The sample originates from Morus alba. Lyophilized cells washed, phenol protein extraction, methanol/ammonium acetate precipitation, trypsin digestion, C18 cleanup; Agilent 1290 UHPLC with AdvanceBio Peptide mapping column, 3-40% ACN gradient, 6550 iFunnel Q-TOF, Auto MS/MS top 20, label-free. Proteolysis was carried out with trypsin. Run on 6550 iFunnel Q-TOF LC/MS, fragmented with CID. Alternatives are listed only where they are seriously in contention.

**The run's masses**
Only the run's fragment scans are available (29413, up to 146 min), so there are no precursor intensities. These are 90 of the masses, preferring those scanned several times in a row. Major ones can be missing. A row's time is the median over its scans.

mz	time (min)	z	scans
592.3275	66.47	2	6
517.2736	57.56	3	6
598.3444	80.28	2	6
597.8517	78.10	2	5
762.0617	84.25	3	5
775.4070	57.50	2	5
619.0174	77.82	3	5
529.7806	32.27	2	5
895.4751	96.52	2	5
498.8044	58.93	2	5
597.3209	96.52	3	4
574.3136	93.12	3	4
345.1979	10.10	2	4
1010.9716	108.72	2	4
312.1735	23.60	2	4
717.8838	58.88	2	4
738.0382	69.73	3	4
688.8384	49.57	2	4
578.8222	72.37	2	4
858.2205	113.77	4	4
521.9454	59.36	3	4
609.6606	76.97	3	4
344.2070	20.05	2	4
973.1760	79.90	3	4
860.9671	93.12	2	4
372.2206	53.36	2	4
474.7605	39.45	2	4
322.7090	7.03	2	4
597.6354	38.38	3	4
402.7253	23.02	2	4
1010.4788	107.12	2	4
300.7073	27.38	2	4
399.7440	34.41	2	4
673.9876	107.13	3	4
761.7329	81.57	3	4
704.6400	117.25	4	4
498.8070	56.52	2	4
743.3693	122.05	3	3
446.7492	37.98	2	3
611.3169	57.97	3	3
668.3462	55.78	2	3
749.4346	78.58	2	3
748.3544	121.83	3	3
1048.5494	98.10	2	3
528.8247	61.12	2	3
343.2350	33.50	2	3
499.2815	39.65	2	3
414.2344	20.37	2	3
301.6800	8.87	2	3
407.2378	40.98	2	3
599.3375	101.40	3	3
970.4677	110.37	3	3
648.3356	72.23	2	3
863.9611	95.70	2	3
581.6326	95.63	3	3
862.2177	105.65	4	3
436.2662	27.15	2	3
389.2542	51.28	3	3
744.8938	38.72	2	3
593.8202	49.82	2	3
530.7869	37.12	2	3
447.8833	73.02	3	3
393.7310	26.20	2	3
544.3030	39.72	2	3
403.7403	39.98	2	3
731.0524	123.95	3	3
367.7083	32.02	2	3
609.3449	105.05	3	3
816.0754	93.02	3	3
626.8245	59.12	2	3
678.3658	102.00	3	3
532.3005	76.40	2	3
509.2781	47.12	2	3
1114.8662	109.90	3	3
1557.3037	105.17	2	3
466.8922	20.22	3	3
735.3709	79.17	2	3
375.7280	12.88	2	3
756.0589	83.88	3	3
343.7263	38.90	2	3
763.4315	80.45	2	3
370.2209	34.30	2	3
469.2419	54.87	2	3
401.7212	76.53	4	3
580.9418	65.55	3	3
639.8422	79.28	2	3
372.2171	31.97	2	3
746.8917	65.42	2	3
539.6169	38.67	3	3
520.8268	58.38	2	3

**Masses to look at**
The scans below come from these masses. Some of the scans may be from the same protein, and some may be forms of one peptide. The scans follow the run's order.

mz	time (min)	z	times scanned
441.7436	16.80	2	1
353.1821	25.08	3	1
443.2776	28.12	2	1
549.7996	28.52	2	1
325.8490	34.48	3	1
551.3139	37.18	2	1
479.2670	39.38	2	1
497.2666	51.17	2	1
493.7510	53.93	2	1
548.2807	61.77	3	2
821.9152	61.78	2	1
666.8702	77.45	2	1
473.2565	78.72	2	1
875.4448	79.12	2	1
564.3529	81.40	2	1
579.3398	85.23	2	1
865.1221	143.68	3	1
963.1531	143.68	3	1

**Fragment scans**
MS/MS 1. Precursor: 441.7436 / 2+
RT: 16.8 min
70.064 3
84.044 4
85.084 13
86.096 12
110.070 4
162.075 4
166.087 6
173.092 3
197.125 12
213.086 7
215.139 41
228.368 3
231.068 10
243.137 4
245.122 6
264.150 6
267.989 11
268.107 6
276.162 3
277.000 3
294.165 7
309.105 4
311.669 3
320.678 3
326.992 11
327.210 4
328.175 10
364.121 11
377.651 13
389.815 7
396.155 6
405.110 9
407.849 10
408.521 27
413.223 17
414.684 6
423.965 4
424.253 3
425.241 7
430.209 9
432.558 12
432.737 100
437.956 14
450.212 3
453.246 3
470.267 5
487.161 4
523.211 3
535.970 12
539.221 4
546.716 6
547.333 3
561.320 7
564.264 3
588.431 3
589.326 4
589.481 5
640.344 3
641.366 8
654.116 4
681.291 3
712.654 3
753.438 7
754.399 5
First choice: no peptide assigned

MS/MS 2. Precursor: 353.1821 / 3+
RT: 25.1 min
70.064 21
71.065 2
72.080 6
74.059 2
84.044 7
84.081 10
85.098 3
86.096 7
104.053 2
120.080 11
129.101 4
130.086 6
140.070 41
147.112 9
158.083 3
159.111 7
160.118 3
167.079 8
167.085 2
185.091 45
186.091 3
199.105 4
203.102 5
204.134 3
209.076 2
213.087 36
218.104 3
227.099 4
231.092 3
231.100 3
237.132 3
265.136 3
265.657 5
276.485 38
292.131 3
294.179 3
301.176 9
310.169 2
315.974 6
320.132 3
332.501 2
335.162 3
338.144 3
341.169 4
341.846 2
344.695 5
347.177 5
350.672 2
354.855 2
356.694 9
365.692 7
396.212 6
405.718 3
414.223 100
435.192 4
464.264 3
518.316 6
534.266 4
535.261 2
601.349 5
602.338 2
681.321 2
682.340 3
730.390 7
First choice: ETPEAHVFK
Confidence: 99%
Protein: SHSP domain-containing protein (L484_006034, W9QP55, Morus notabilis)
Ions assigned:
70.064 21 = immonium P
71.065 2 = ?
72.080 6 = immonium V
74.059 2 = y1 2+
84.044 7 = immonium E-H2O
84.081 10 = immonium K-NH3
85.098 3 = ?
86.096 7 = ?
104.053 2 = ?
120.080 11 = immonium F
129.101 4 = y1-H2O
130.086 6 = y1-NH3
140.070 41 = ?
147.112 9 = y1
158.083 3 = ?
159.111 7 = ?
160.118 3 = ?
167.079 8 = ?
167.085 2 = ?
185.091 45 = ?
186.091 3 = ?
199.105 4 = internal TP
203.102 5 = a2
204.134 3 = ?
209.076 2 = ?
213.087 36 = b2-H2O
218.104 3 = ?
227.099 4 = ?
231.092 3 = ?
231.100 3 = b2
237.132 3 = internal HV
265.136 3 = ?
265.657 5 = y4 2+
276.485 38 = y7 3+
292.131 3 = ?
294.179 3 = y2
301.176 9 = y5 2+
310.169 2 = y8 3+
315.974 6 = ?
320.132 3 = internal EAH-H2O
332.501 2 = ?
335.162 3 = ?
338.144 3 = internal EAH
341.169 4 = ?
341.846 2 = ?
344.695 5 = ?
347.177 5 = parent-H2O 3+
350.672 2 = ?
354.855 2 = ?
356.694 9 = y6-H2O 2+
365.692 7 = y6 2+
396.212 6 = ?
405.718 3 = y7-NH3 2+
414.223 100 = y7 2+
435.192 4 = ?
464.264 3 = ?
518.316 6 = ?
534.266 4 = internal PEAHV
535.261 2 = ?
601.349 5 = y5
602.338 2 = ?
681.321 2 = ?
682.340 3 = ?
730.390 7 = y6

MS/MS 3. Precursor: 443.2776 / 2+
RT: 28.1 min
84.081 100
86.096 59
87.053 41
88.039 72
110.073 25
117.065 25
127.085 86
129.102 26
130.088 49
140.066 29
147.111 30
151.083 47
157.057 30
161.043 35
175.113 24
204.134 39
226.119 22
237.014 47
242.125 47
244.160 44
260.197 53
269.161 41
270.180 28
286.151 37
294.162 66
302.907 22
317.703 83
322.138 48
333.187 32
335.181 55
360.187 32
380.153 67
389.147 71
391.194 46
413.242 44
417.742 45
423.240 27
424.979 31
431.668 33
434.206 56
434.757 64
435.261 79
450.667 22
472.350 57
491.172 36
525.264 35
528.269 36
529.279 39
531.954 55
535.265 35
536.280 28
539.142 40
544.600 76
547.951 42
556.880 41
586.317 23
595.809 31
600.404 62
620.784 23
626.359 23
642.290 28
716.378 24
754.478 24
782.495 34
First choice: NK(+43.01)QVILK
Confidence: 40%
Protein: NADP-dependent alkenal double bond reductase P2 (L484_020362, W9S476, Morus notabilis), if the peptide is right
Ions assigned:
84.081 100 = immonium K-NH3
86.096 59 = immonium L/I
87.053 41 = ?
88.039 72 = ?
110.073 25 = ?
117.065 25 = ?
127.085 86 = ?
129.102 26 = y1-H2O
130.088 49 = y1-NH3
140.066 29 = ?
147.111 30 = y1
151.083 47 = ?
157.057 30 = ?
161.043 35 = ?
175.113 24 = ?
204.134 39 = ?
226.119 22 = ?
237.014 47 = ?
242.125 47 = ?
244.160 44 = ?
260.197 53 = y2
269.161 41 = ?
270.180 28 = ?
286.151 37 = b2
294.162 66 = ?
302.907 22 = ?
317.703 83 = ?
322.138 48 = ?
333.187 32 = ?
335.181 55 = ?
360.187 32 = ?
380.153 67 = ?
389.147 71 = ?
391.194 46 = ?
413.242 44 = ?
417.742 45 = ?
423.240 27 = ?
424.979 31 = ?
431.668 33 = ?
434.206 56 = ?
434.757 64 = ?
435.261 79 = ?
450.667 22 = ?
472.350 57 = y4
491.172 36 = ?
525.264 35 = ?
528.269 36 = ?
529.279 39 = ?
531.954 55 = ?
535.265 35 = ?
536.280 28 = ?
539.142 40 = ?
544.600 76 = ?
547.951 42 = ?
556.880 41 = ?
586.317 23 = ?
595.809 31 = ?
600.404 62 = y5
620.784 23 = ?
626.359 23 = b5
642.290 28 = ?
716.378 24 = ?
754.478 24 = y6-NH3
782.495 34 = ?

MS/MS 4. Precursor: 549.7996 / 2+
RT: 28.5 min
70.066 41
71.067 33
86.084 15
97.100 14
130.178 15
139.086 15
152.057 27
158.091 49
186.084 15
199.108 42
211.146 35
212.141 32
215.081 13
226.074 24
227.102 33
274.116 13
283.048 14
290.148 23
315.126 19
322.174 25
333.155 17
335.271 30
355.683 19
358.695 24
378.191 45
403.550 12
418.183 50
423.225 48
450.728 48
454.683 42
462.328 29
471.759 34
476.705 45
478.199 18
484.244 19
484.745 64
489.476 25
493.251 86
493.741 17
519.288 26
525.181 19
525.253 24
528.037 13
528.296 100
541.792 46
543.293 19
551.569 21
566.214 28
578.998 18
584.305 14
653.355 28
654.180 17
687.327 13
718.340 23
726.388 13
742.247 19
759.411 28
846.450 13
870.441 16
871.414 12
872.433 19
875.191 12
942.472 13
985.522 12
First choice: LPENAK(+43.01)IDR
Confidence: 85%
Protein: SHSP domain-containing protein (L484_006034, W9QP55, Morus notabilis)
Ions assigned:
70.066 41 = immonium P
71.067 33 = ?
86.084 15 = ?
97.100 14 = ?
130.178 15 = ?
139.086 15 = ?
152.057 27 = ?
158.091 49 = y1-NH3
186.084 15 = ?
199.108 42 = ?
211.146 35 = b2
212.141 32 = ?
215.081 13 = ?
226.074 24 = ?
227.102 33 = ?
274.116 13 = ?
283.048 14 = ?
290.148 23 = y2
315.126 19 = ?
322.174 25 = b3-H2O
333.155 17 = ?
335.271 30 = ?
355.683 19 = ?
358.695 24 = ?
378.191 45 = ?
403.550 12 = ?
418.183 50 = ?
423.225 48 = ?
450.728 48 = ?
454.683 42 = ?
462.328 29 = ?
471.759 34 = ?
476.705 45 = ?
478.199 18 = ?
484.244 19 = y8-H2O 2+
484.745 64 = y8-NH3 2+
489.476 25 = ?
493.251 86 = y8 2+
493.741 17 = ?
519.288 26 = ?
525.181 19 = ?
525.253 24 = ?
528.037 13 = ?
528.296 100 = ?
541.792 46 = ?
543.293 19 = ?
551.569 21 = ?
566.214 28 = ?
578.998 18 = ?
584.305 14 = ?
653.355 28 = ?
654.180 17 = ?
687.327 13 = ?
718.340 23 = ?
726.388 13 = ?
742.247 19 = ?
759.411 28 = y6
846.450 13 = ?
870.441 16 = y7-H2O
871.414 12 = y7-NH3
872.433 19 = ?
875.191 12 = ?
942.472 13 = ?
985.522 12 = y8

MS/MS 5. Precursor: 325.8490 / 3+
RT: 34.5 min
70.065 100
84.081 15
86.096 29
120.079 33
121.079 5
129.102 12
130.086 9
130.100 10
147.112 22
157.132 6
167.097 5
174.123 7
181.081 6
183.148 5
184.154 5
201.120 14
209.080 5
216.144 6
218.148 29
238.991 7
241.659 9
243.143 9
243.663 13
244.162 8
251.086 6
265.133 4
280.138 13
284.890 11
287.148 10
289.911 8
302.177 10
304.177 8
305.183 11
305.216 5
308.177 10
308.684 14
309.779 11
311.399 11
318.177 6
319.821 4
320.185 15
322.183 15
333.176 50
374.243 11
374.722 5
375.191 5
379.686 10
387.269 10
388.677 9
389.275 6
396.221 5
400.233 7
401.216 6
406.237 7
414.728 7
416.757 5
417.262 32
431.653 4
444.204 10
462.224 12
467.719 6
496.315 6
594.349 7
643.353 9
First choice: FRLPEN(+0.98)AK
Confidence: 98%
Protein: SHSP domain-containing protein (L484_006034, W9QP55, Morus notabilis)
Ions assigned:
70.065 100 = immonium P
84.081 15 = immonium K-NH3
86.096 29 = immonium L/I
120.079 33 = immonium F
121.079 5 = ?
129.102 12 = y1-H2O
130.086 9 = y1-NH3
130.100 10 = ?
147.112 22 = y1
157.132 6 = ?
167.097 5 = ?
174.123 7 = ?
181.081 6 = ?
183.148 5 = ?
184.154 5 = ?
201.120 14 = y2-NH3
209.080 5 = ?
216.144 6 = ?
218.148 29 = y2
238.991 7 = ?
241.659 9 = ?
243.143 9 = ?
243.663 13 = ?
244.162 8 = ?
251.086 6 = ?
265.133 4 = ?
280.138 13 = y5 2+
284.890 11 = ?
287.148 10 = b2-NH3
289.911 8 = ?
302.177 10 = ?
304.177 8 = b2
305.183 11 = ?
305.216 5 = ?
308.177 10 = ?
308.684 14 = ?
309.779 11 = ?
311.399 11 = ?
318.177 6 = ?
319.821 4 = ?
320.185 15 = ?
322.183 15 = b5 2+
333.176 50 = y3
374.243 11 = ?
374.722 5 = ?
375.191 5 = ?
379.686 10 = ?
387.269 10 = ?
388.677 9 = ?
389.275 6 = ?
396.221 5 = ?
400.233 7 = b3-NH3
401.216 6 = ?
406.237 7 = ?
414.728 7 = y7 2+
416.757 5 = ?
417.262 32 = b3
431.653 4 = ?
444.204 10 = y4-H2O
462.224 12 = y4
467.719 6 = ?
496.315 6 = ?
594.349 7 = ?
643.353 9 = b5

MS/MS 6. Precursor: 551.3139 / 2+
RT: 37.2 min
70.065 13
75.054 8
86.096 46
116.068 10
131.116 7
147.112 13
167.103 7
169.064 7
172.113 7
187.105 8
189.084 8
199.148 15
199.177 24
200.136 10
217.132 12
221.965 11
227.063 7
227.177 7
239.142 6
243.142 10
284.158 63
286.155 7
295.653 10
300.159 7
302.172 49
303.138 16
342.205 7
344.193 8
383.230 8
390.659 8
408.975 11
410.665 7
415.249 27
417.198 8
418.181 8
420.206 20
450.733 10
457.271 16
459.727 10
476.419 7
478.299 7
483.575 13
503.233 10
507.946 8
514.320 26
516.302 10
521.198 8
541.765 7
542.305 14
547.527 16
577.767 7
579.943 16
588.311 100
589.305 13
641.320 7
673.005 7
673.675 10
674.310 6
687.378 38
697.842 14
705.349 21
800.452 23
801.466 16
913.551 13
First choice: STIIVPAGSTR
Confidence: 90%
Protein: Transcription factor Pur-alpha 1 (L484_016433, W9R7X0, Morus notabilis)
Ions assigned:
70.065 13 = immonium P
75.054 8 = ?
86.096 46 = immonium L/I
116.068 10 = ?
131.116 7 = ?
147.112 13 = ?
167.103 7 = ?
169.064 7 = ?
172.113 7 = ?
187.105 8 = ?
189.084 8 = b2
199.148 15 = ?
199.177 24 = ?
200.136 10 = ?
217.132 12 = ?
221.965 11 = ?
227.063 7 = ?
227.177 7 = internal II
239.142 6 = ?
243.142 10 = ?
284.158 63 = b3-H2O
286.155 7 = ?
295.653 10 = ?
300.159 7 = ?
302.172 49 = b3
303.138 16 = ?
342.205 7 = ?
344.193 8 = y7 2+
383.230 8 = ?
390.659 8 = ?
408.975 11 = ?
410.665 7 = ?
415.249 27 = b4
417.198 8 = ?
418.181 8 = ?
420.206 20 = ?
450.733 10 = ?
457.271 16 = y9 2+
459.727 10 = ?
476.419 7 = ?
478.299 7 = ?
483.575 13 = ?
503.233 10 = ?
507.946 8 = ?
514.320 26 = b5
516.302 10 = ?
521.198 8 = ?
541.765 7 = ?
542.305 14 = parent-H2O 2+
547.527 16 = ?
577.767 7 = ?
579.943 16 = ?
588.311 100 = y6
589.305 13 = ?
641.320 7 = ?
673.005 7 = ?
673.675 10 = ?
674.310 6 = ?
687.378 38 = y7
697.842 14 = ?
705.349 21 = ?
800.452 23 = y8
801.466 16 = ?
913.551 13 = y9

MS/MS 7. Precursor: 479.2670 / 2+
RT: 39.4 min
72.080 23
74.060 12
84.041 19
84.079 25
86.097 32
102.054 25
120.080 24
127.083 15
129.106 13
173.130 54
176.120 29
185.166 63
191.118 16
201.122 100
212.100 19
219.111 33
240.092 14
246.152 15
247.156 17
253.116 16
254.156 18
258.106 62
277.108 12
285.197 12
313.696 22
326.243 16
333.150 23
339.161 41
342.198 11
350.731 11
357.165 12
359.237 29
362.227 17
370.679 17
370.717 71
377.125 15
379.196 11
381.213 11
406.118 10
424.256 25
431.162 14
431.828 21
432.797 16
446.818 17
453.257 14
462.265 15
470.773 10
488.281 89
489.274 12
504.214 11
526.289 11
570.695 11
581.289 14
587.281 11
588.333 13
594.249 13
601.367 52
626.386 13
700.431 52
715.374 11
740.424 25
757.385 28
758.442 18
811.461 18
First choice: EQVIEIAR
Confidence: 90%
Protein: 2-isopropylmalate synthase (L484_024708, W9R4M5, Morus notabilis)
Ions assigned:
72.080 23 = immonium V
74.060 12 = ?
84.041 19 = ?
84.079 25 = ?
86.097 32 = immonium L/I
102.054 25 = a1
120.080 24 = ?
127.083 15 = ?
129.106 13 = ?
173.130 54 = ?
176.120 29 = ?
185.166 63 = ?
191.118 16 = ?
201.122 100 = ?
212.100 19 = ?
219.111 33 = ?
240.092 14 = b2-H2O
246.152 15 = y2
247.156 17 = ?
253.116 16 = ?
254.156 18 = ?
258.106 62 = b2
277.108 12 = ?
285.197 12 = ?
313.696 22 = ?
326.243 16 = ?
333.150 23 = ?
339.161 41 = b3-H2O
342.198 11 = internal VIE
350.731 11 = ?
357.165 12 = ?
359.237 29 = y3
362.227 17 = ?
370.679 17 = ?
370.717 71 = ?
377.125 15 = ?
379.196 11 = ?
381.213 11 = ?
406.118 10 = ?
424.256 25 = ?
431.162 14 = ?
431.828 21 = ?
432.797 16 = ?
446.818 17 = ?
453.257 14 = ?
462.265 15 = ?
470.773 10 = ?
488.281 89 = y4
489.274 12 = ?
504.214 11 = ?
526.289 11 = ?
570.695 11 = ?
581.289 14 = b5-H2O
587.281 11 = ?
588.333 13 = ?
594.249 13 = ?
601.367 52 = y5
626.386 13 = ?
700.431 52 = y6
715.374 11 = ?
740.424 25 = ?
757.385 28 = ?
758.442 18 = ?
811.461 18 = y7-NH3

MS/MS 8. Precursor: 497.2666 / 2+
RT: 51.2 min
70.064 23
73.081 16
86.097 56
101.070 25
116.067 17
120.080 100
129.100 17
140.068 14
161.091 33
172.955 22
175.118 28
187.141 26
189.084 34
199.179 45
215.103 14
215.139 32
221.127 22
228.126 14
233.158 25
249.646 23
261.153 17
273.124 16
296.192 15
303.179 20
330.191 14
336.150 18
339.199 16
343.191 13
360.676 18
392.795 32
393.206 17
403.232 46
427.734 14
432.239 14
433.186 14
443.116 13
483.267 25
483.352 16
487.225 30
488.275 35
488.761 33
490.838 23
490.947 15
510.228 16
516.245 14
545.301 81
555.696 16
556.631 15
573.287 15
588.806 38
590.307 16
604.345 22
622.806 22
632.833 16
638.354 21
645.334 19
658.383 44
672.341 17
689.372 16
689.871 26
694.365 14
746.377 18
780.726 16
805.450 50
First choice: STFLELQR
Confidence: 90%
Protein: Actin-depolymerizing factor (L484_021423, W9SE02, Morus notabilis)
Ions assigned:
70.064 23 = ?
73.081 16 = ?
86.097 56 = immonium L/I
101.070 25 = immonium Q
116.067 17 = ?
120.080 100 = immonium F
129.100 17 = ?
140.068 14 = ?
161.091 33 = a2
172.955 22 = ?
175.118 28 = y1
187.141 26 = ?
189.084 34 = b2
199.179 45 = ?
215.103 14 = ?
215.139 32 = ?
221.127 22 = ?
228.126 14 = ?
233.158 25 = ?
249.646 23 = ?
261.153 17 = ?
273.124 16 = ?
296.192 15 = ?
303.179 20 = y2
330.191 14 = ?
336.150 18 = b3
339.199 16 = ?
343.191 13 = ?
360.676 18 = ?
392.795 32 = ?
393.206 17 = ?
403.232 46 = y6 2+
427.734 14 = ?
432.239 14 = ?
433.186 14 = ?
443.116 13 = ?
483.267 25 = ?
483.352 16 = ?
487.225 30 = ?
488.275 35 = parent-H2O 2+
488.761 33 = parent-NH3 2+
490.838 23 = ?
490.947 15 = ?
510.228 16 = ?
516.245 14 = ?
545.301 81 = y4
555.696 16 = ?
556.631 15 = ?
573.287 15 = ?
588.806 38 = ?
590.307 16 = ?
604.345 22 = ?
622.806 22 = ?
632.833 16 = ?
638.354 21 = ?
645.334 19 = ?
658.383 44 = y5
672.341 17 = ?
689.372 16 = ?
689.871 26 = ?
694.365 14 = ?
746.377 18 = ?
780.726 16 = ?
805.450 50 = y6

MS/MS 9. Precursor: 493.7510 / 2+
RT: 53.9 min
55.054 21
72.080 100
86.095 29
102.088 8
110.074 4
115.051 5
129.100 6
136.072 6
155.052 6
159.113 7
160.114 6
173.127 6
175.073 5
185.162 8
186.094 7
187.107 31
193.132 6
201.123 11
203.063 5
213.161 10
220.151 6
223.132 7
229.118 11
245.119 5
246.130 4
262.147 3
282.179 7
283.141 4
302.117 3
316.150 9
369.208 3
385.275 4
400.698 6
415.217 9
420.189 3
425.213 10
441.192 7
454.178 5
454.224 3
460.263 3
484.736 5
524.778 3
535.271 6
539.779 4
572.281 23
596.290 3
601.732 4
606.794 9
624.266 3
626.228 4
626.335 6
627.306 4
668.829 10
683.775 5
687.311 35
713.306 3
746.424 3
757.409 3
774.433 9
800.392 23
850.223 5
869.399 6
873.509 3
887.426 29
First choice: VSLDFYSR
Confidence: 99%
Protein: Lactoylglutathione lyase (L484_020618, W9SXH6, Morus notabilis)
Ions assigned:
55.054 21 = ?
72.080 100 = immonium V
86.095 29 = immonium L/I
102.088 8 = ?
110.074 4 = ?
115.051 5 = ?
129.100 6 = ?
136.072 6 = ?
155.052 6 = ?
159.113 7 = a2
160.114 6 = ?
173.127 6 = internal SL-CO
175.073 5 = ?
185.162 8 = ?
186.094 7 = ?
187.107 31 = b2
193.132 6 = ?
201.123 11 = internal SL
203.063 5 = ?
213.161 10 = ?
220.151 6 = ?
223.132 7 = ?
229.118 11 = internal LD
245.119 5 = ?
246.130 4 = ?
262.147 3 = y2
282.179 7 = b3-H2O
283.141 4 = ?
302.117 3 = ?
316.150 9 = internal SLD
369.208 3 = ?
385.275 4 = ?
400.698 6 = y6 2+
415.217 9 = b4
420.189 3 = ?
425.213 10 = y3
441.192 7 = ?
454.178 5 = ?
454.224 3 = ?
460.263 3 = ?
484.736 5 = ?
524.778 3 = ?
535.271 6 = ?
539.779 4 = ?
572.281 23 = y4
596.290 3 = ?
601.732 4 = ?
606.794 9 = ?
624.266 3 = ?
626.228 4 = ?
626.335 6 = ?
627.306 4 = ?
668.829 10 = ?
683.775 5 = ?
687.311 35 = y5
713.306 3 = ?
746.424 3 = ?
757.409 3 = ?
774.433 9 = ?
800.392 23 = y6
850.223 5 = ?
869.399 6 = ?
873.509 3 = ?
887.426 29 = y7

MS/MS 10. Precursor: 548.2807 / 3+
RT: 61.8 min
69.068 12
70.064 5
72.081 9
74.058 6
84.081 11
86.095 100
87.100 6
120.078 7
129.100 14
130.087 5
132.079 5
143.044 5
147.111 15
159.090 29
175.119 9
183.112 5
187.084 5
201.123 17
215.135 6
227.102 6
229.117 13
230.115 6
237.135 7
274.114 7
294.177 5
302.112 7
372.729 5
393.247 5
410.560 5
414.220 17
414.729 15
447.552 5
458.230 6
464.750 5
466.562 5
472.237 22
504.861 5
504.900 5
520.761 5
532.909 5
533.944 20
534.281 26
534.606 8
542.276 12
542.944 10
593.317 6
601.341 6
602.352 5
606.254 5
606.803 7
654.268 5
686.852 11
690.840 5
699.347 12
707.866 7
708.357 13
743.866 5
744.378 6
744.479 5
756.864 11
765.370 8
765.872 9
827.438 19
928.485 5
Against scan 2, the neutral mass is about 585.30 Da heavier. The peaks in common include that scan's y1, y2, y5 and y7 2+.
First choice: IDWK(+43.01)ETPEAHVFK
Confidence: 80%
Protein: SHSP domain-containing protein (L484_006034, W9QP55, Morus notabilis), if the peptide is right
Ions assigned:
69.068 12 = ?
70.064 5 = immonium P
72.081 9 = immonium V
74.058 6 = ?
84.081 11 = immonium K-NH3
86.095 100 = immonium L/I
87.100 6 = immonium L/I iso1
120.078 7 = immonium F
129.100 14 = ?
130.087 5 = y1-NH3
132.079 5 = ?
143.044 5 = ?
147.111 15 = y1
159.090 29 = immonium W
175.119 9 = ?
183.112 5 = ?
187.084 5 = ?
201.123 17 = a2
215.135 6 = ?
227.102 6 = internal PE
229.117 13 = b2
230.115 6 = ?
237.135 7 = internal HV
274.114 7 = ?
294.177 5 = y2
302.112 7 = internal DW
372.729 5 = ?
393.247 5 = y3
410.560 5 = ?
414.220 17 = y7 2+
414.729 15 = ?
447.552 5 = ?
458.230 6 = ?
464.750 5 = y8 2+
466.562 5 = ?
472.237 22 = y11 3+
504.861 5 = ?
504.900 5 = ?
520.761 5 = y9-NH3 2+
532.909 5 = ?
533.944 20 = ?
534.281 26 = ?
534.606 8 = ?
542.276 12 = parent-H2O 3+
542.944 10 = ?
593.317 6 = ?
601.341 6 = y5
602.352 5 = ?
606.254 5 = ?
606.803 7 = ?
654.268 5 = ?
686.852 11 = ?
690.840 5 = ?
699.347 12 = y11-NH3 2+
707.866 7 = y11 2+
708.357 13 = ?
743.866 5 = ?
744.378 6 = ?
744.479 5 = ?
756.864 11 = y12-NH3 2+
765.370 8 = y12 2+
765.872 9 = y12 2+ iso1
827.438 19 = y7
928.485 5 = y8

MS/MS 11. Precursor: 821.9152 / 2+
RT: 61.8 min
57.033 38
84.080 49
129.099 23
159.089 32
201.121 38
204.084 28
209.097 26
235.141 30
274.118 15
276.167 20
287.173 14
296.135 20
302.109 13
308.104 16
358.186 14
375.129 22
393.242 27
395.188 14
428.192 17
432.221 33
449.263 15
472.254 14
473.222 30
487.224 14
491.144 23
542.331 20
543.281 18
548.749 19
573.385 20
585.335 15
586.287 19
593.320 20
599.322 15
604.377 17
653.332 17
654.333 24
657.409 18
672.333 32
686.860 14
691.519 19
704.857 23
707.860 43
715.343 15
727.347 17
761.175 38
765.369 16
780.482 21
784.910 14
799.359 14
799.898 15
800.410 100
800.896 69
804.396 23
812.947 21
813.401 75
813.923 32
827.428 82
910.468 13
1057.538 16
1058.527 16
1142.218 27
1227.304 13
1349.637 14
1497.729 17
First choice: none found

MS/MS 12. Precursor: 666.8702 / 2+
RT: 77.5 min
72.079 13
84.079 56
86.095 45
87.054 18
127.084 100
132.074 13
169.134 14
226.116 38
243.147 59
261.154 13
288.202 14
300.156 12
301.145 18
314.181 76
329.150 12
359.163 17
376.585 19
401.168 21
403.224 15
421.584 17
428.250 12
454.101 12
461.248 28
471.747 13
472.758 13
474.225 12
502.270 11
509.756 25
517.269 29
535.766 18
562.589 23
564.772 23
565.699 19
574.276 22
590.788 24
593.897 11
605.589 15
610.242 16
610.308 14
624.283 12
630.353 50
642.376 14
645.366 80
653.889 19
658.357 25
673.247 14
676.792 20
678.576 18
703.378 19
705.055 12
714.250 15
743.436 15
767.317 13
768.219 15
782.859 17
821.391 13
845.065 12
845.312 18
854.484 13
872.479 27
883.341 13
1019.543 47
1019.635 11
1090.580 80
First choice: AK(+43.01)AFEIINDLR
Confidence: 85%
Other possibilities: (+43.01)-AKAFEIINDLR (5%)
Protein: Peroxidase (L484_001961, W9SM58, Morus notabilis)
Ions assigned (best match):
72.079 13 = ?
84.079 56 = ?
86.095 45 = immonium L/I
87.054 18 = immonium N
127.084 100 = ?
132.074 13 = ?
169.134 14 = ?
226.116 38 = b2-NH3
243.147 59 = b2
261.154 13 = ?
288.202 14 = y2
300.156 12 = ?
301.145 18 = ?
314.181 76 = b3
329.150 12 = ?
359.163 17 = ?
376.585 19 = ?
401.168 21 = ?
403.224 15 = y3
421.584 17 = ?
428.250 12 = ?
454.101 12 = ?
461.248 28 = b4
471.747 13 = ?
472.758 13 = ?
474.225 12 = ?
502.270 11 = ?
509.756 25 = ?
517.269 29 = y4
535.766 18 = ?
562.589 23 = ?
564.772 23 = ?
565.699 19 = ?
574.276 22 = ?
590.788 24 = ?
593.897 11 = ?
605.589 15 = ?
610.242 16 = ?
610.308 14 = ?
624.283 12 = ?
630.353 50 = y5
642.376 14 = ?
645.366 80 = ?
653.889 19 = ?
658.357 25 = parent-NH3 2+
673.247 14 = ?
676.792 20 = ?
678.576 18 = ?
703.378 19 = b6
705.055 12 = ?
714.250 15 = ?
743.436 15 = y6
767.317 13 = ?
768.219 15 = ?
782.859 17 = ?
821.391 13 = ?
845.065 12 = ?
845.312 18 = ?
854.484 13 = ?
872.479 27 = y7
883.341 13 = ?
1019.543 47 = y8
1019.635 11 = ?
1090.580 80 = y9

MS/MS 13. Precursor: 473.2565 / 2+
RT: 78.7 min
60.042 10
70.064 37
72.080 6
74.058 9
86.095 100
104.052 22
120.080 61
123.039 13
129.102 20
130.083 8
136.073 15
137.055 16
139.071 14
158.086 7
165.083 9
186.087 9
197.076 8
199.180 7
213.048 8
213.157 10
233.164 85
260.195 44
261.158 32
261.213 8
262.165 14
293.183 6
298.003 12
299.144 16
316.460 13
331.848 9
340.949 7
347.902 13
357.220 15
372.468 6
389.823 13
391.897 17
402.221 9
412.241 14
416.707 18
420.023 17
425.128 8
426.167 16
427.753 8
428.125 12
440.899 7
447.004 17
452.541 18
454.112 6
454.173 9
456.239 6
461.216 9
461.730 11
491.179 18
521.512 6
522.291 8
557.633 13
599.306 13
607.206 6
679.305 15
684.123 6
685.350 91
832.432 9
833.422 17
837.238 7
First choice: LFYFDLK
Confidence: 95%
Protein: Transcription factor Pur-alpha 1 (L484_016433, W9R7X0, Morus notabilis)
Ions assigned:
60.042 10 = ?
70.064 37 = ?
72.080 6 = ?
74.058 9 = ?
86.095 100 = immonium L/I
104.052 22 = ?
120.080 61 = immonium F
123.039 13 = ?
129.102 20 = y1-H2O
130.083 8 = y1-NH3
136.073 15 = immonium Y
137.055 16 = ?
139.071 14 = ?
158.086 7 = ?
165.083 9 = ?
186.087 9 = ?
197.076 8 = ?
199.180 7 = ?
213.048 8 = ?
213.157 10 = ?
233.164 85 = a2
260.195 44 = y2
261.158 32 = b2
261.213 8 = ?
262.165 14 = ?
293.183 6 = ?
298.003 12 = ?
299.144 16 = ?
316.460 13 = ?
331.848 9 = ?
340.949 7 = ?
347.902 13 = ?
357.220 15 = ?
372.468 6 = ?
389.823 13 = ?
391.897 17 = ?
402.221 9 = ?
412.241 14 = ?
416.707 18 = y6 2+
420.023 17 = ?
425.128 8 = ?
426.167 16 = ?
427.753 8 = ?
428.125 12 = ?
440.899 7 = ?
447.004 17 = ?
452.541 18 = ?
454.112 6 = ?
454.173 9 = ?
456.239 6 = ?
461.216 9 = ?
461.730 11 = ?
491.179 18 = ?
521.512 6 = ?
522.291 8 = y4
557.633 13 = ?
599.306 13 = ?
607.206 6 = ?
679.305 15 = ?
684.123 6 = ?
685.350 91 = y5
832.432 9 = ?
833.422 17 = ?
837.238 7 = ?

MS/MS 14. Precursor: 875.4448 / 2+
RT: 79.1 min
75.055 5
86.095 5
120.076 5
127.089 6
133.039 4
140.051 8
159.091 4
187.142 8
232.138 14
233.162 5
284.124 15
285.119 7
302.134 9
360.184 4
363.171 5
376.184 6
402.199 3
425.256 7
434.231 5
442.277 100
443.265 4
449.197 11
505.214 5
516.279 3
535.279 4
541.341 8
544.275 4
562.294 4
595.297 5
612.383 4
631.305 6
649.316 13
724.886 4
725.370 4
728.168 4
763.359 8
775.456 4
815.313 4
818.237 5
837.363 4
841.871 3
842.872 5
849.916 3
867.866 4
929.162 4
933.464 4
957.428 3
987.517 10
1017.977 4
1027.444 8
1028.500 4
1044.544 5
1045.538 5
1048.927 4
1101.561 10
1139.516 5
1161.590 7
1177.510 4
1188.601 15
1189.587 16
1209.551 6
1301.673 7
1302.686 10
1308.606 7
First choice: DSVFLSGGPDYAVPLGR
Confidence: 99%
Protein: Peroxidase (L484_001961, W9SM58, Morus notabilis)
Ions assigned:
75.055 5 = ?
86.095 5 = immonium L/I
120.076 5 = ?
127.089 6 = ?
133.039 4 = ?
140.051 8 = ?
159.091 4 = ?
187.142 8 = ?
232.138 14 = y2
233.162 5 = ?
284.124 15 = b3-H2O
285.119 7 = ?
302.134 9 = b3
360.184 4 = ?
363.171 5 = ?
376.184 6 = ?
402.199 3 = ?
425.256 7 = y4-NH3
434.231 5 = ?
442.277 100 = y4
443.265 4 = ?
449.197 11 = b4
505.214 5 = ?
516.279 3 = ?
535.279 4 = ?
541.341 8 = y5
544.275 4 = b5-H2O
562.294 4 = b5
595.297 5 = ?
612.383 4 = y6
631.305 6 = b6-H2O
649.316 13 = b6
724.886 4 = y14 2+
725.370 4 = ?
728.168 4 = ?
763.359 8 = b8
775.456 4 = y7
815.313 4 = ?
818.237 5 = ?
837.363 4 = ?
841.871 3 = ?
842.872 5 = ?
849.916 3 = ?
867.866 4 = ?
929.162 4 = ?
933.464 4 = ?
957.428 3 = b10-H2O
987.517 10 = y9
1017.977 4 = ?
1027.444 8 = ?
1028.500 4 = ?
1044.544 5 = y10
1045.538 5 = y10 iso1
1048.927 4 = ?
1101.561 10 = y11
1139.516 5 = ?
1161.590 7 = ?
1177.510 4 = ?
1188.601 15 = y12
1189.587 16 = ?
1209.551 6 = b12
1301.673 7 = y13
1302.686 10 = y13 iso1
1308.606 7 = b13

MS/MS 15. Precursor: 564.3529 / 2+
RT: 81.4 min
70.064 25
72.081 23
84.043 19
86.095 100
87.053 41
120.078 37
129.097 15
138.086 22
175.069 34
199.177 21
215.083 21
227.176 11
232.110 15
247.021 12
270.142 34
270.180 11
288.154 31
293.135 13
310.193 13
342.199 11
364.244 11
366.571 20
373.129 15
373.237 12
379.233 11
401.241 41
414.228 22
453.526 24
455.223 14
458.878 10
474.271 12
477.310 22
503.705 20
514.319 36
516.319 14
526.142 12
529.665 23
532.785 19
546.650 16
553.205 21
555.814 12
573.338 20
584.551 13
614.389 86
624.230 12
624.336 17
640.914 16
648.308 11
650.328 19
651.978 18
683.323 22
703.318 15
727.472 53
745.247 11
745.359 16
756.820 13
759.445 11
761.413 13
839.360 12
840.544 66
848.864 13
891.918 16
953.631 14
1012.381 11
First choice: SSIILPLSGLK
Confidence: 90%
Protein: Transcription factor Pur-alpha 1 (L484_016433, W9R7X0, Morus notabilis)
Ions assigned:
70.064 25 = immonium P
72.081 23 = ?
84.043 19 = ?
86.095 100 = immonium L/I
87.053 41 = ?
120.078 37 = ?
129.097 15 = ?
138.086 22 = ?
175.069 34 = b2
199.177 21 = ?
215.083 21 = ?
227.176 11 = ?
232.110 15 = ?
247.021 12 = ?
270.142 34 = b3-H2O
270.180 11 = ?
288.154 31 = b3
293.135 13 = ?
310.193 13 = ?
342.199 11 = ?
364.244 11 = y7 2+
366.571 20 = ?
373.129 15 = ?
373.237 12 = ?
379.233 11 = ?
401.241 41 = b4
414.228 22 = ?
453.526 24 = ?
455.223 14 = ?
458.878 10 = ?
474.271 12 = ?
477.310 22 = ?
503.705 20 = ?
514.319 36 = b5
516.319 14 = ?
526.142 12 = ?
529.665 23 = ?
532.785 19 = ?
546.650 16 = ?
553.205 21 = ?
555.814 12 = ?
573.338 20 = ?
584.551 13 = ?
614.389 86 = y6
624.230 12 = ?
624.336 17 = ?
640.914 16 = ?
648.308 11 = ?
650.328 19 = ?
651.978 18 = ?
683.323 22 = ?
703.318 15 = ?
727.472 53 = y7
745.247 11 = ?
745.359 16 = ?
756.820 13 = ?
759.445 11 = ?
761.413 13 = ?
839.360 12 = ?
840.544 66 = y8
848.864 13 = ?
891.918 16 = ?
953.631 14 = y9
1012.381 11 = ?

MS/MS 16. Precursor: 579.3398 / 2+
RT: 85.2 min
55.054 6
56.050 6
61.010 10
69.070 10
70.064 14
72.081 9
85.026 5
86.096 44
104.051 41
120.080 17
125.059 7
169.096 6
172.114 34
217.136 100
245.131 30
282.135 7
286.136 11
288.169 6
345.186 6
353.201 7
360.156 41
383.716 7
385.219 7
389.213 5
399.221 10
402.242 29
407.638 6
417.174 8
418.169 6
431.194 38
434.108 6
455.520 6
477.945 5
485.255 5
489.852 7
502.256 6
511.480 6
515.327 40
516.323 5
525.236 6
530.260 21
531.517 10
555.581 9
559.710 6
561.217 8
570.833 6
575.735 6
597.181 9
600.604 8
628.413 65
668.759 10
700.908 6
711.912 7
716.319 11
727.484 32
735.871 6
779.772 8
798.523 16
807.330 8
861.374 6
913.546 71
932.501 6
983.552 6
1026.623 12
First choice: MLDAVLLNLR
Confidence: 99%
Protein: NADP-dependent alkenal double bond reductase P2 (L484_020362, W9S476, Morus notabilis)
Ions assigned:
55.054 6 = ?
56.050 6 = ?
61.010 10 = ?
69.070 10 = ?
70.064 14 = ?
72.081 9 = immonium V
85.026 5 = ?
86.096 44 = immonium L/I
104.051 41 = immonium M
120.080 17 = ?
125.059 7 = ?
169.096 6 = ?
172.114 34 = ?
217.136 100 = a2
245.131 30 = b2
282.135 7 = ?
286.136 11 = internal DAV
288.169 6 = ?
345.186 6 = ?
353.201 7 = ?
360.156 41 = b3
383.716 7 = ?
385.219 7 = y3-NH3
389.213 5 = ?
399.221 10 = internal LDAV
402.242 29 = y3
407.638 6 = ?
417.174 8 = ?
418.169 6 = ?
431.194 38 = b4
434.108 6 = ?
455.520 6 = ?
477.945 5 = ?
485.255 5 = ?
489.852 7 = ?
502.256 6 = ?
511.480 6 = ?
515.327 40 = y4
516.323 5 = ?
525.236 6 = ?
530.260 21 = b5
531.517 10 = ?
555.581 9 = ?
559.710 6 = ?
561.217 8 = ?
570.833 6 = parent-NH3 2+
575.735 6 = ?
597.181 9 = ?
600.604 8 = ?
628.413 65 = y5
668.759 10 = ?
700.908 6 = ?
711.912 7 = ?
716.319 11 = ?
727.484 32 = y6
735.871 6 = ?
779.772 8 = ?
798.523 16 = y7
807.330 8 = ?
861.374 6 = ?
913.546 71 = y8
932.501 6 = ?
983.552 6 = b9
1026.623 12 = y9

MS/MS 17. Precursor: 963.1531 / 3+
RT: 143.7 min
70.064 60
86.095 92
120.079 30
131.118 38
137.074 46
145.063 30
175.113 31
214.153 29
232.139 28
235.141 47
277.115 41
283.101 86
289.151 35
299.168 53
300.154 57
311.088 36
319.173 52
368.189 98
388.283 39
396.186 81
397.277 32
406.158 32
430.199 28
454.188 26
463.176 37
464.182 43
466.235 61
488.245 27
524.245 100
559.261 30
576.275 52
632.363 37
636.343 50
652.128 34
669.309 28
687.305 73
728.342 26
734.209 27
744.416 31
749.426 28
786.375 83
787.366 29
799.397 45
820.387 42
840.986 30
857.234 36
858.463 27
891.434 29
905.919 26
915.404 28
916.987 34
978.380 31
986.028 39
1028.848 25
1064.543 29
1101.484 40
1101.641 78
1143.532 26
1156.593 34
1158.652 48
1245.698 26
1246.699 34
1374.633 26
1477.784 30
First choice: (-17.03)-QGNIQYVEDIAEGLESGPAALIGLFSGR
Confidence: 99%
Protein: NADP-dependent alkenal double bond reductase P2 (L484_020362, W9S476, Morus notabilis)
Ions assigned:
70.064 60 = immonium P
86.095 92 = immonium L/I
120.079 30 = immonium F
131.118 38 = ?
137.074 46 = ?
145.063 30 = ?
175.113 31 = ?
214.153 29 = ?
232.139 28 = y2
235.141 47 = ?
277.115 41 = ?
283.101 86 = b3
289.151 35 = ?
299.168 53 = ?
300.154 57 = internal DIA
311.088 36 = ?
319.173 52 = y3
368.189 98 = a4
388.283 39 = ?
396.186 81 = b4
397.277 32 = internal LIGL
406.158 32 = ?
430.199 28 = ?
454.188 26 = ?
463.176 37 = ?
464.182 43 = ?
466.235 61 = y4
488.245 27 = ?
524.245 100 = b5
559.261 30 = ?
576.275 52 = ?
632.363 37 = ?
636.343 50 = y6
652.128 34 = ?
669.309 28 = b6-H2O
687.305 73 = b6
728.342 26 = ?
734.209 27 = ?
744.416 31 = y15 2+
749.426 28 = y7
786.375 83 = b7
787.366 29 = ?
799.397 45 = ?
820.387 42 = ?
840.986 30 = ?
857.234 36 = ?
858.463 27 = ?
891.434 29 = ?
905.919 26 = ?
915.404 28 = b8
916.987 34 = ?
978.380 31 = ?
986.028 39 = ?
1028.848 25 = ?
1064.543 29 = ?
1101.484 40 = ?
1101.641 78 = y11
1143.532 26 = b10
1156.593 34 = ?
1158.652 48 = y12
1245.698 26 = y13
1246.699 34 = y13 iso1
1374.633 26 = ?
1477.784 30 = ?

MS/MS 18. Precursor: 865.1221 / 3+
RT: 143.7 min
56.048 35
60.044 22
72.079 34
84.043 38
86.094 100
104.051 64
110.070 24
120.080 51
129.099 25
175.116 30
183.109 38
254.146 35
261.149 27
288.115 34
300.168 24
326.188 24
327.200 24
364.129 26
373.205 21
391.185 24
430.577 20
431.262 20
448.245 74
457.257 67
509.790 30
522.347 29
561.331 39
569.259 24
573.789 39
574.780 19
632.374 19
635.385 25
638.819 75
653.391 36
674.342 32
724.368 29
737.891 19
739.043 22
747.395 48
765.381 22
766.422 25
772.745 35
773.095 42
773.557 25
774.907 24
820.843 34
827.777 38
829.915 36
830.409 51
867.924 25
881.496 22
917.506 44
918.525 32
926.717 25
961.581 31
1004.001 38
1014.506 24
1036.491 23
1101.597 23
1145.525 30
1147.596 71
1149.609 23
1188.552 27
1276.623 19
First choice: EPVTLLEYSMIAVTEGIDAIATTR
Confidence: 90%
Protein: 2-isopropylmalate synthase (L484_024708, W9R4M5, Morus notabilis)
Ions assigned:
56.048 35 = ?
60.044 22 = immonium S
72.079 34 = immonium V
84.043 38 = immonium E-H2O
86.094 100 = immonium L/I
104.051 64 = immonium M
110.070 24 = ?
120.080 51 = ?
129.099 25 = ?
175.116 30 = y1
183.109 38 = ?
254.146 35 = ?
261.149 27 = ?
288.115 34 = ?
300.168 24 = ?
326.188 24 = ?
327.200 24 = ?
364.129 26 = ?
373.205 21 = ?
391.185 24 = ?
430.577 20 = ?
431.262 20 = ?
448.245 74 = y4
457.257 67 = ?
509.790 30 = ?
522.347 29 = ?
561.331 39 = y5
569.259 24 = ?
573.789 39 = ?
574.780 19 = ?
632.374 19 = y6
635.385 25 = b6-H2O
638.819 75 = ?
653.391 36 = b6
674.342 32 = ?
724.368 29 = ?
737.891 19 = ?
739.043 22 = ?
747.395 48 = y7
765.381 22 = ?
766.422 25 = ?
772.745 35 = ?
773.095 42 = ?
773.557 25 = ?
774.907 24 = ?
820.843 34 = ?
827.777 38 = ?
829.915 36 = ?
830.409 51 = ?
867.924 25 = ?
881.496 22 = ?
917.506 44 = y9
918.525 32 = ?
926.717 25 = ?
961.581 31 = ?
1004.001 38 = ?
1014.506 24 = b9-H2O
1036.491 23 = ?
1101.597 23 = ?
1145.525 30 = ?
1147.596 71 = y11
1149.609 23 = ?
1188.552 27 = ?
1276.623 19 = ?

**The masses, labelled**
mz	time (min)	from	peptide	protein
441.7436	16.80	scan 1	unknown	-
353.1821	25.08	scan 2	ETPEAHVFK	SHSP domain-containing protein (W9QP55)
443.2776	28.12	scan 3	NK(+43.01)QVILK (only a guess)	NADP-dependent alkenal double bond reductase P2 (W9S476), if the peptide is right
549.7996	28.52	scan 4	LPENAK(+43.01)IDR	SHSP domain-containing protein (W9QP55)
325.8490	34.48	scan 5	FRLPEN(+0.98)AK	SHSP domain-containing protein (W9QP55)
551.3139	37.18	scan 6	STIIVPAGSTR	Transcription factor Pur-alpha 1 (W9R7X0)
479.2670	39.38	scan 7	EQVIEIAR	2-isopropylmalate synthase (W9R4M5)
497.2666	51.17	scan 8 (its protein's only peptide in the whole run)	STFLELQR	Actin-depolymerizing factor (W9SE02) (rests on one peptide)
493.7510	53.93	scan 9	VSLDFYSR	Lactoylglutathione lyase (W9SXH6)
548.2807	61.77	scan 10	IDWK(+43.01)ETPEAHVFK (uncertain)	SHSP domain-containing protein (W9QP55), if the peptide is right
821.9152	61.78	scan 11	unknown	-
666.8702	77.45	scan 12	AK(+43.01)AFEIINDLR (site uncertain)	Peroxidase (W9SM58)
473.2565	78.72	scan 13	LFYFDLK	Transcription factor Pur-alpha 1 (W9R7X0)
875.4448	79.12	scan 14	DSVFLSGGPDYAVPLGR	Peroxidase (W9SM58)
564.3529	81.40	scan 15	SSIILPLSGLK	Transcription factor Pur-alpha 1 (W9R7X0)
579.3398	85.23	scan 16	MLDAVLLNLR	NADP-dependent alkenal double bond reductase P2 (W9S476)
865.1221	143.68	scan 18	EPVTLLEYSMIAVTEGIDAIATTR	2-isopropylmalate synthase (W9R4M5)
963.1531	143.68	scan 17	(-17.03)-QGNIQYVEDIAEGLESGPAALIGLFSGR	NADP-dependent alkenal double bond reductase P2 (W9S476)

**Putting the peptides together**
- Scans 2, 4 and 5: 3 peptides of SHSP domain-containing protein (L484_006034, W9QP55, Morus notabilis). These scans cover residues 62-70 and 122-132 of its 164 residues. Scan 10 may belong here too.
- Scans 6, 13 and 15: 3 peptides of Transcription factor Pur-alpha 1 (L484_016433, W9R7X0, Morus notabilis). These scans cover residues 53-59, 131-141 and 255-265 of its 298 residues.
- Scans 7 and 18: 2 peptides of 2-isopropylmalate synthase (L484_024708, W9R4M5, Morus notabilis). These scans cover residues 214-221 and 546-569 of its 637 residues.
- Scans 12 and 14: 2 peptides of Peroxidase (L484_001961, W9SM58, Morus notabilis). These scans cover residues 109-119 and 142-158 of its 350 residues.
- Scans 16 and 17: 2 peptides of NADP-dependent alkenal double bond reductase P2 (L484_020362, W9S476, Morus notabilis). These scans cover residues 236-245 and 305-332 of its 344 residues. Scan 3 may belong here too.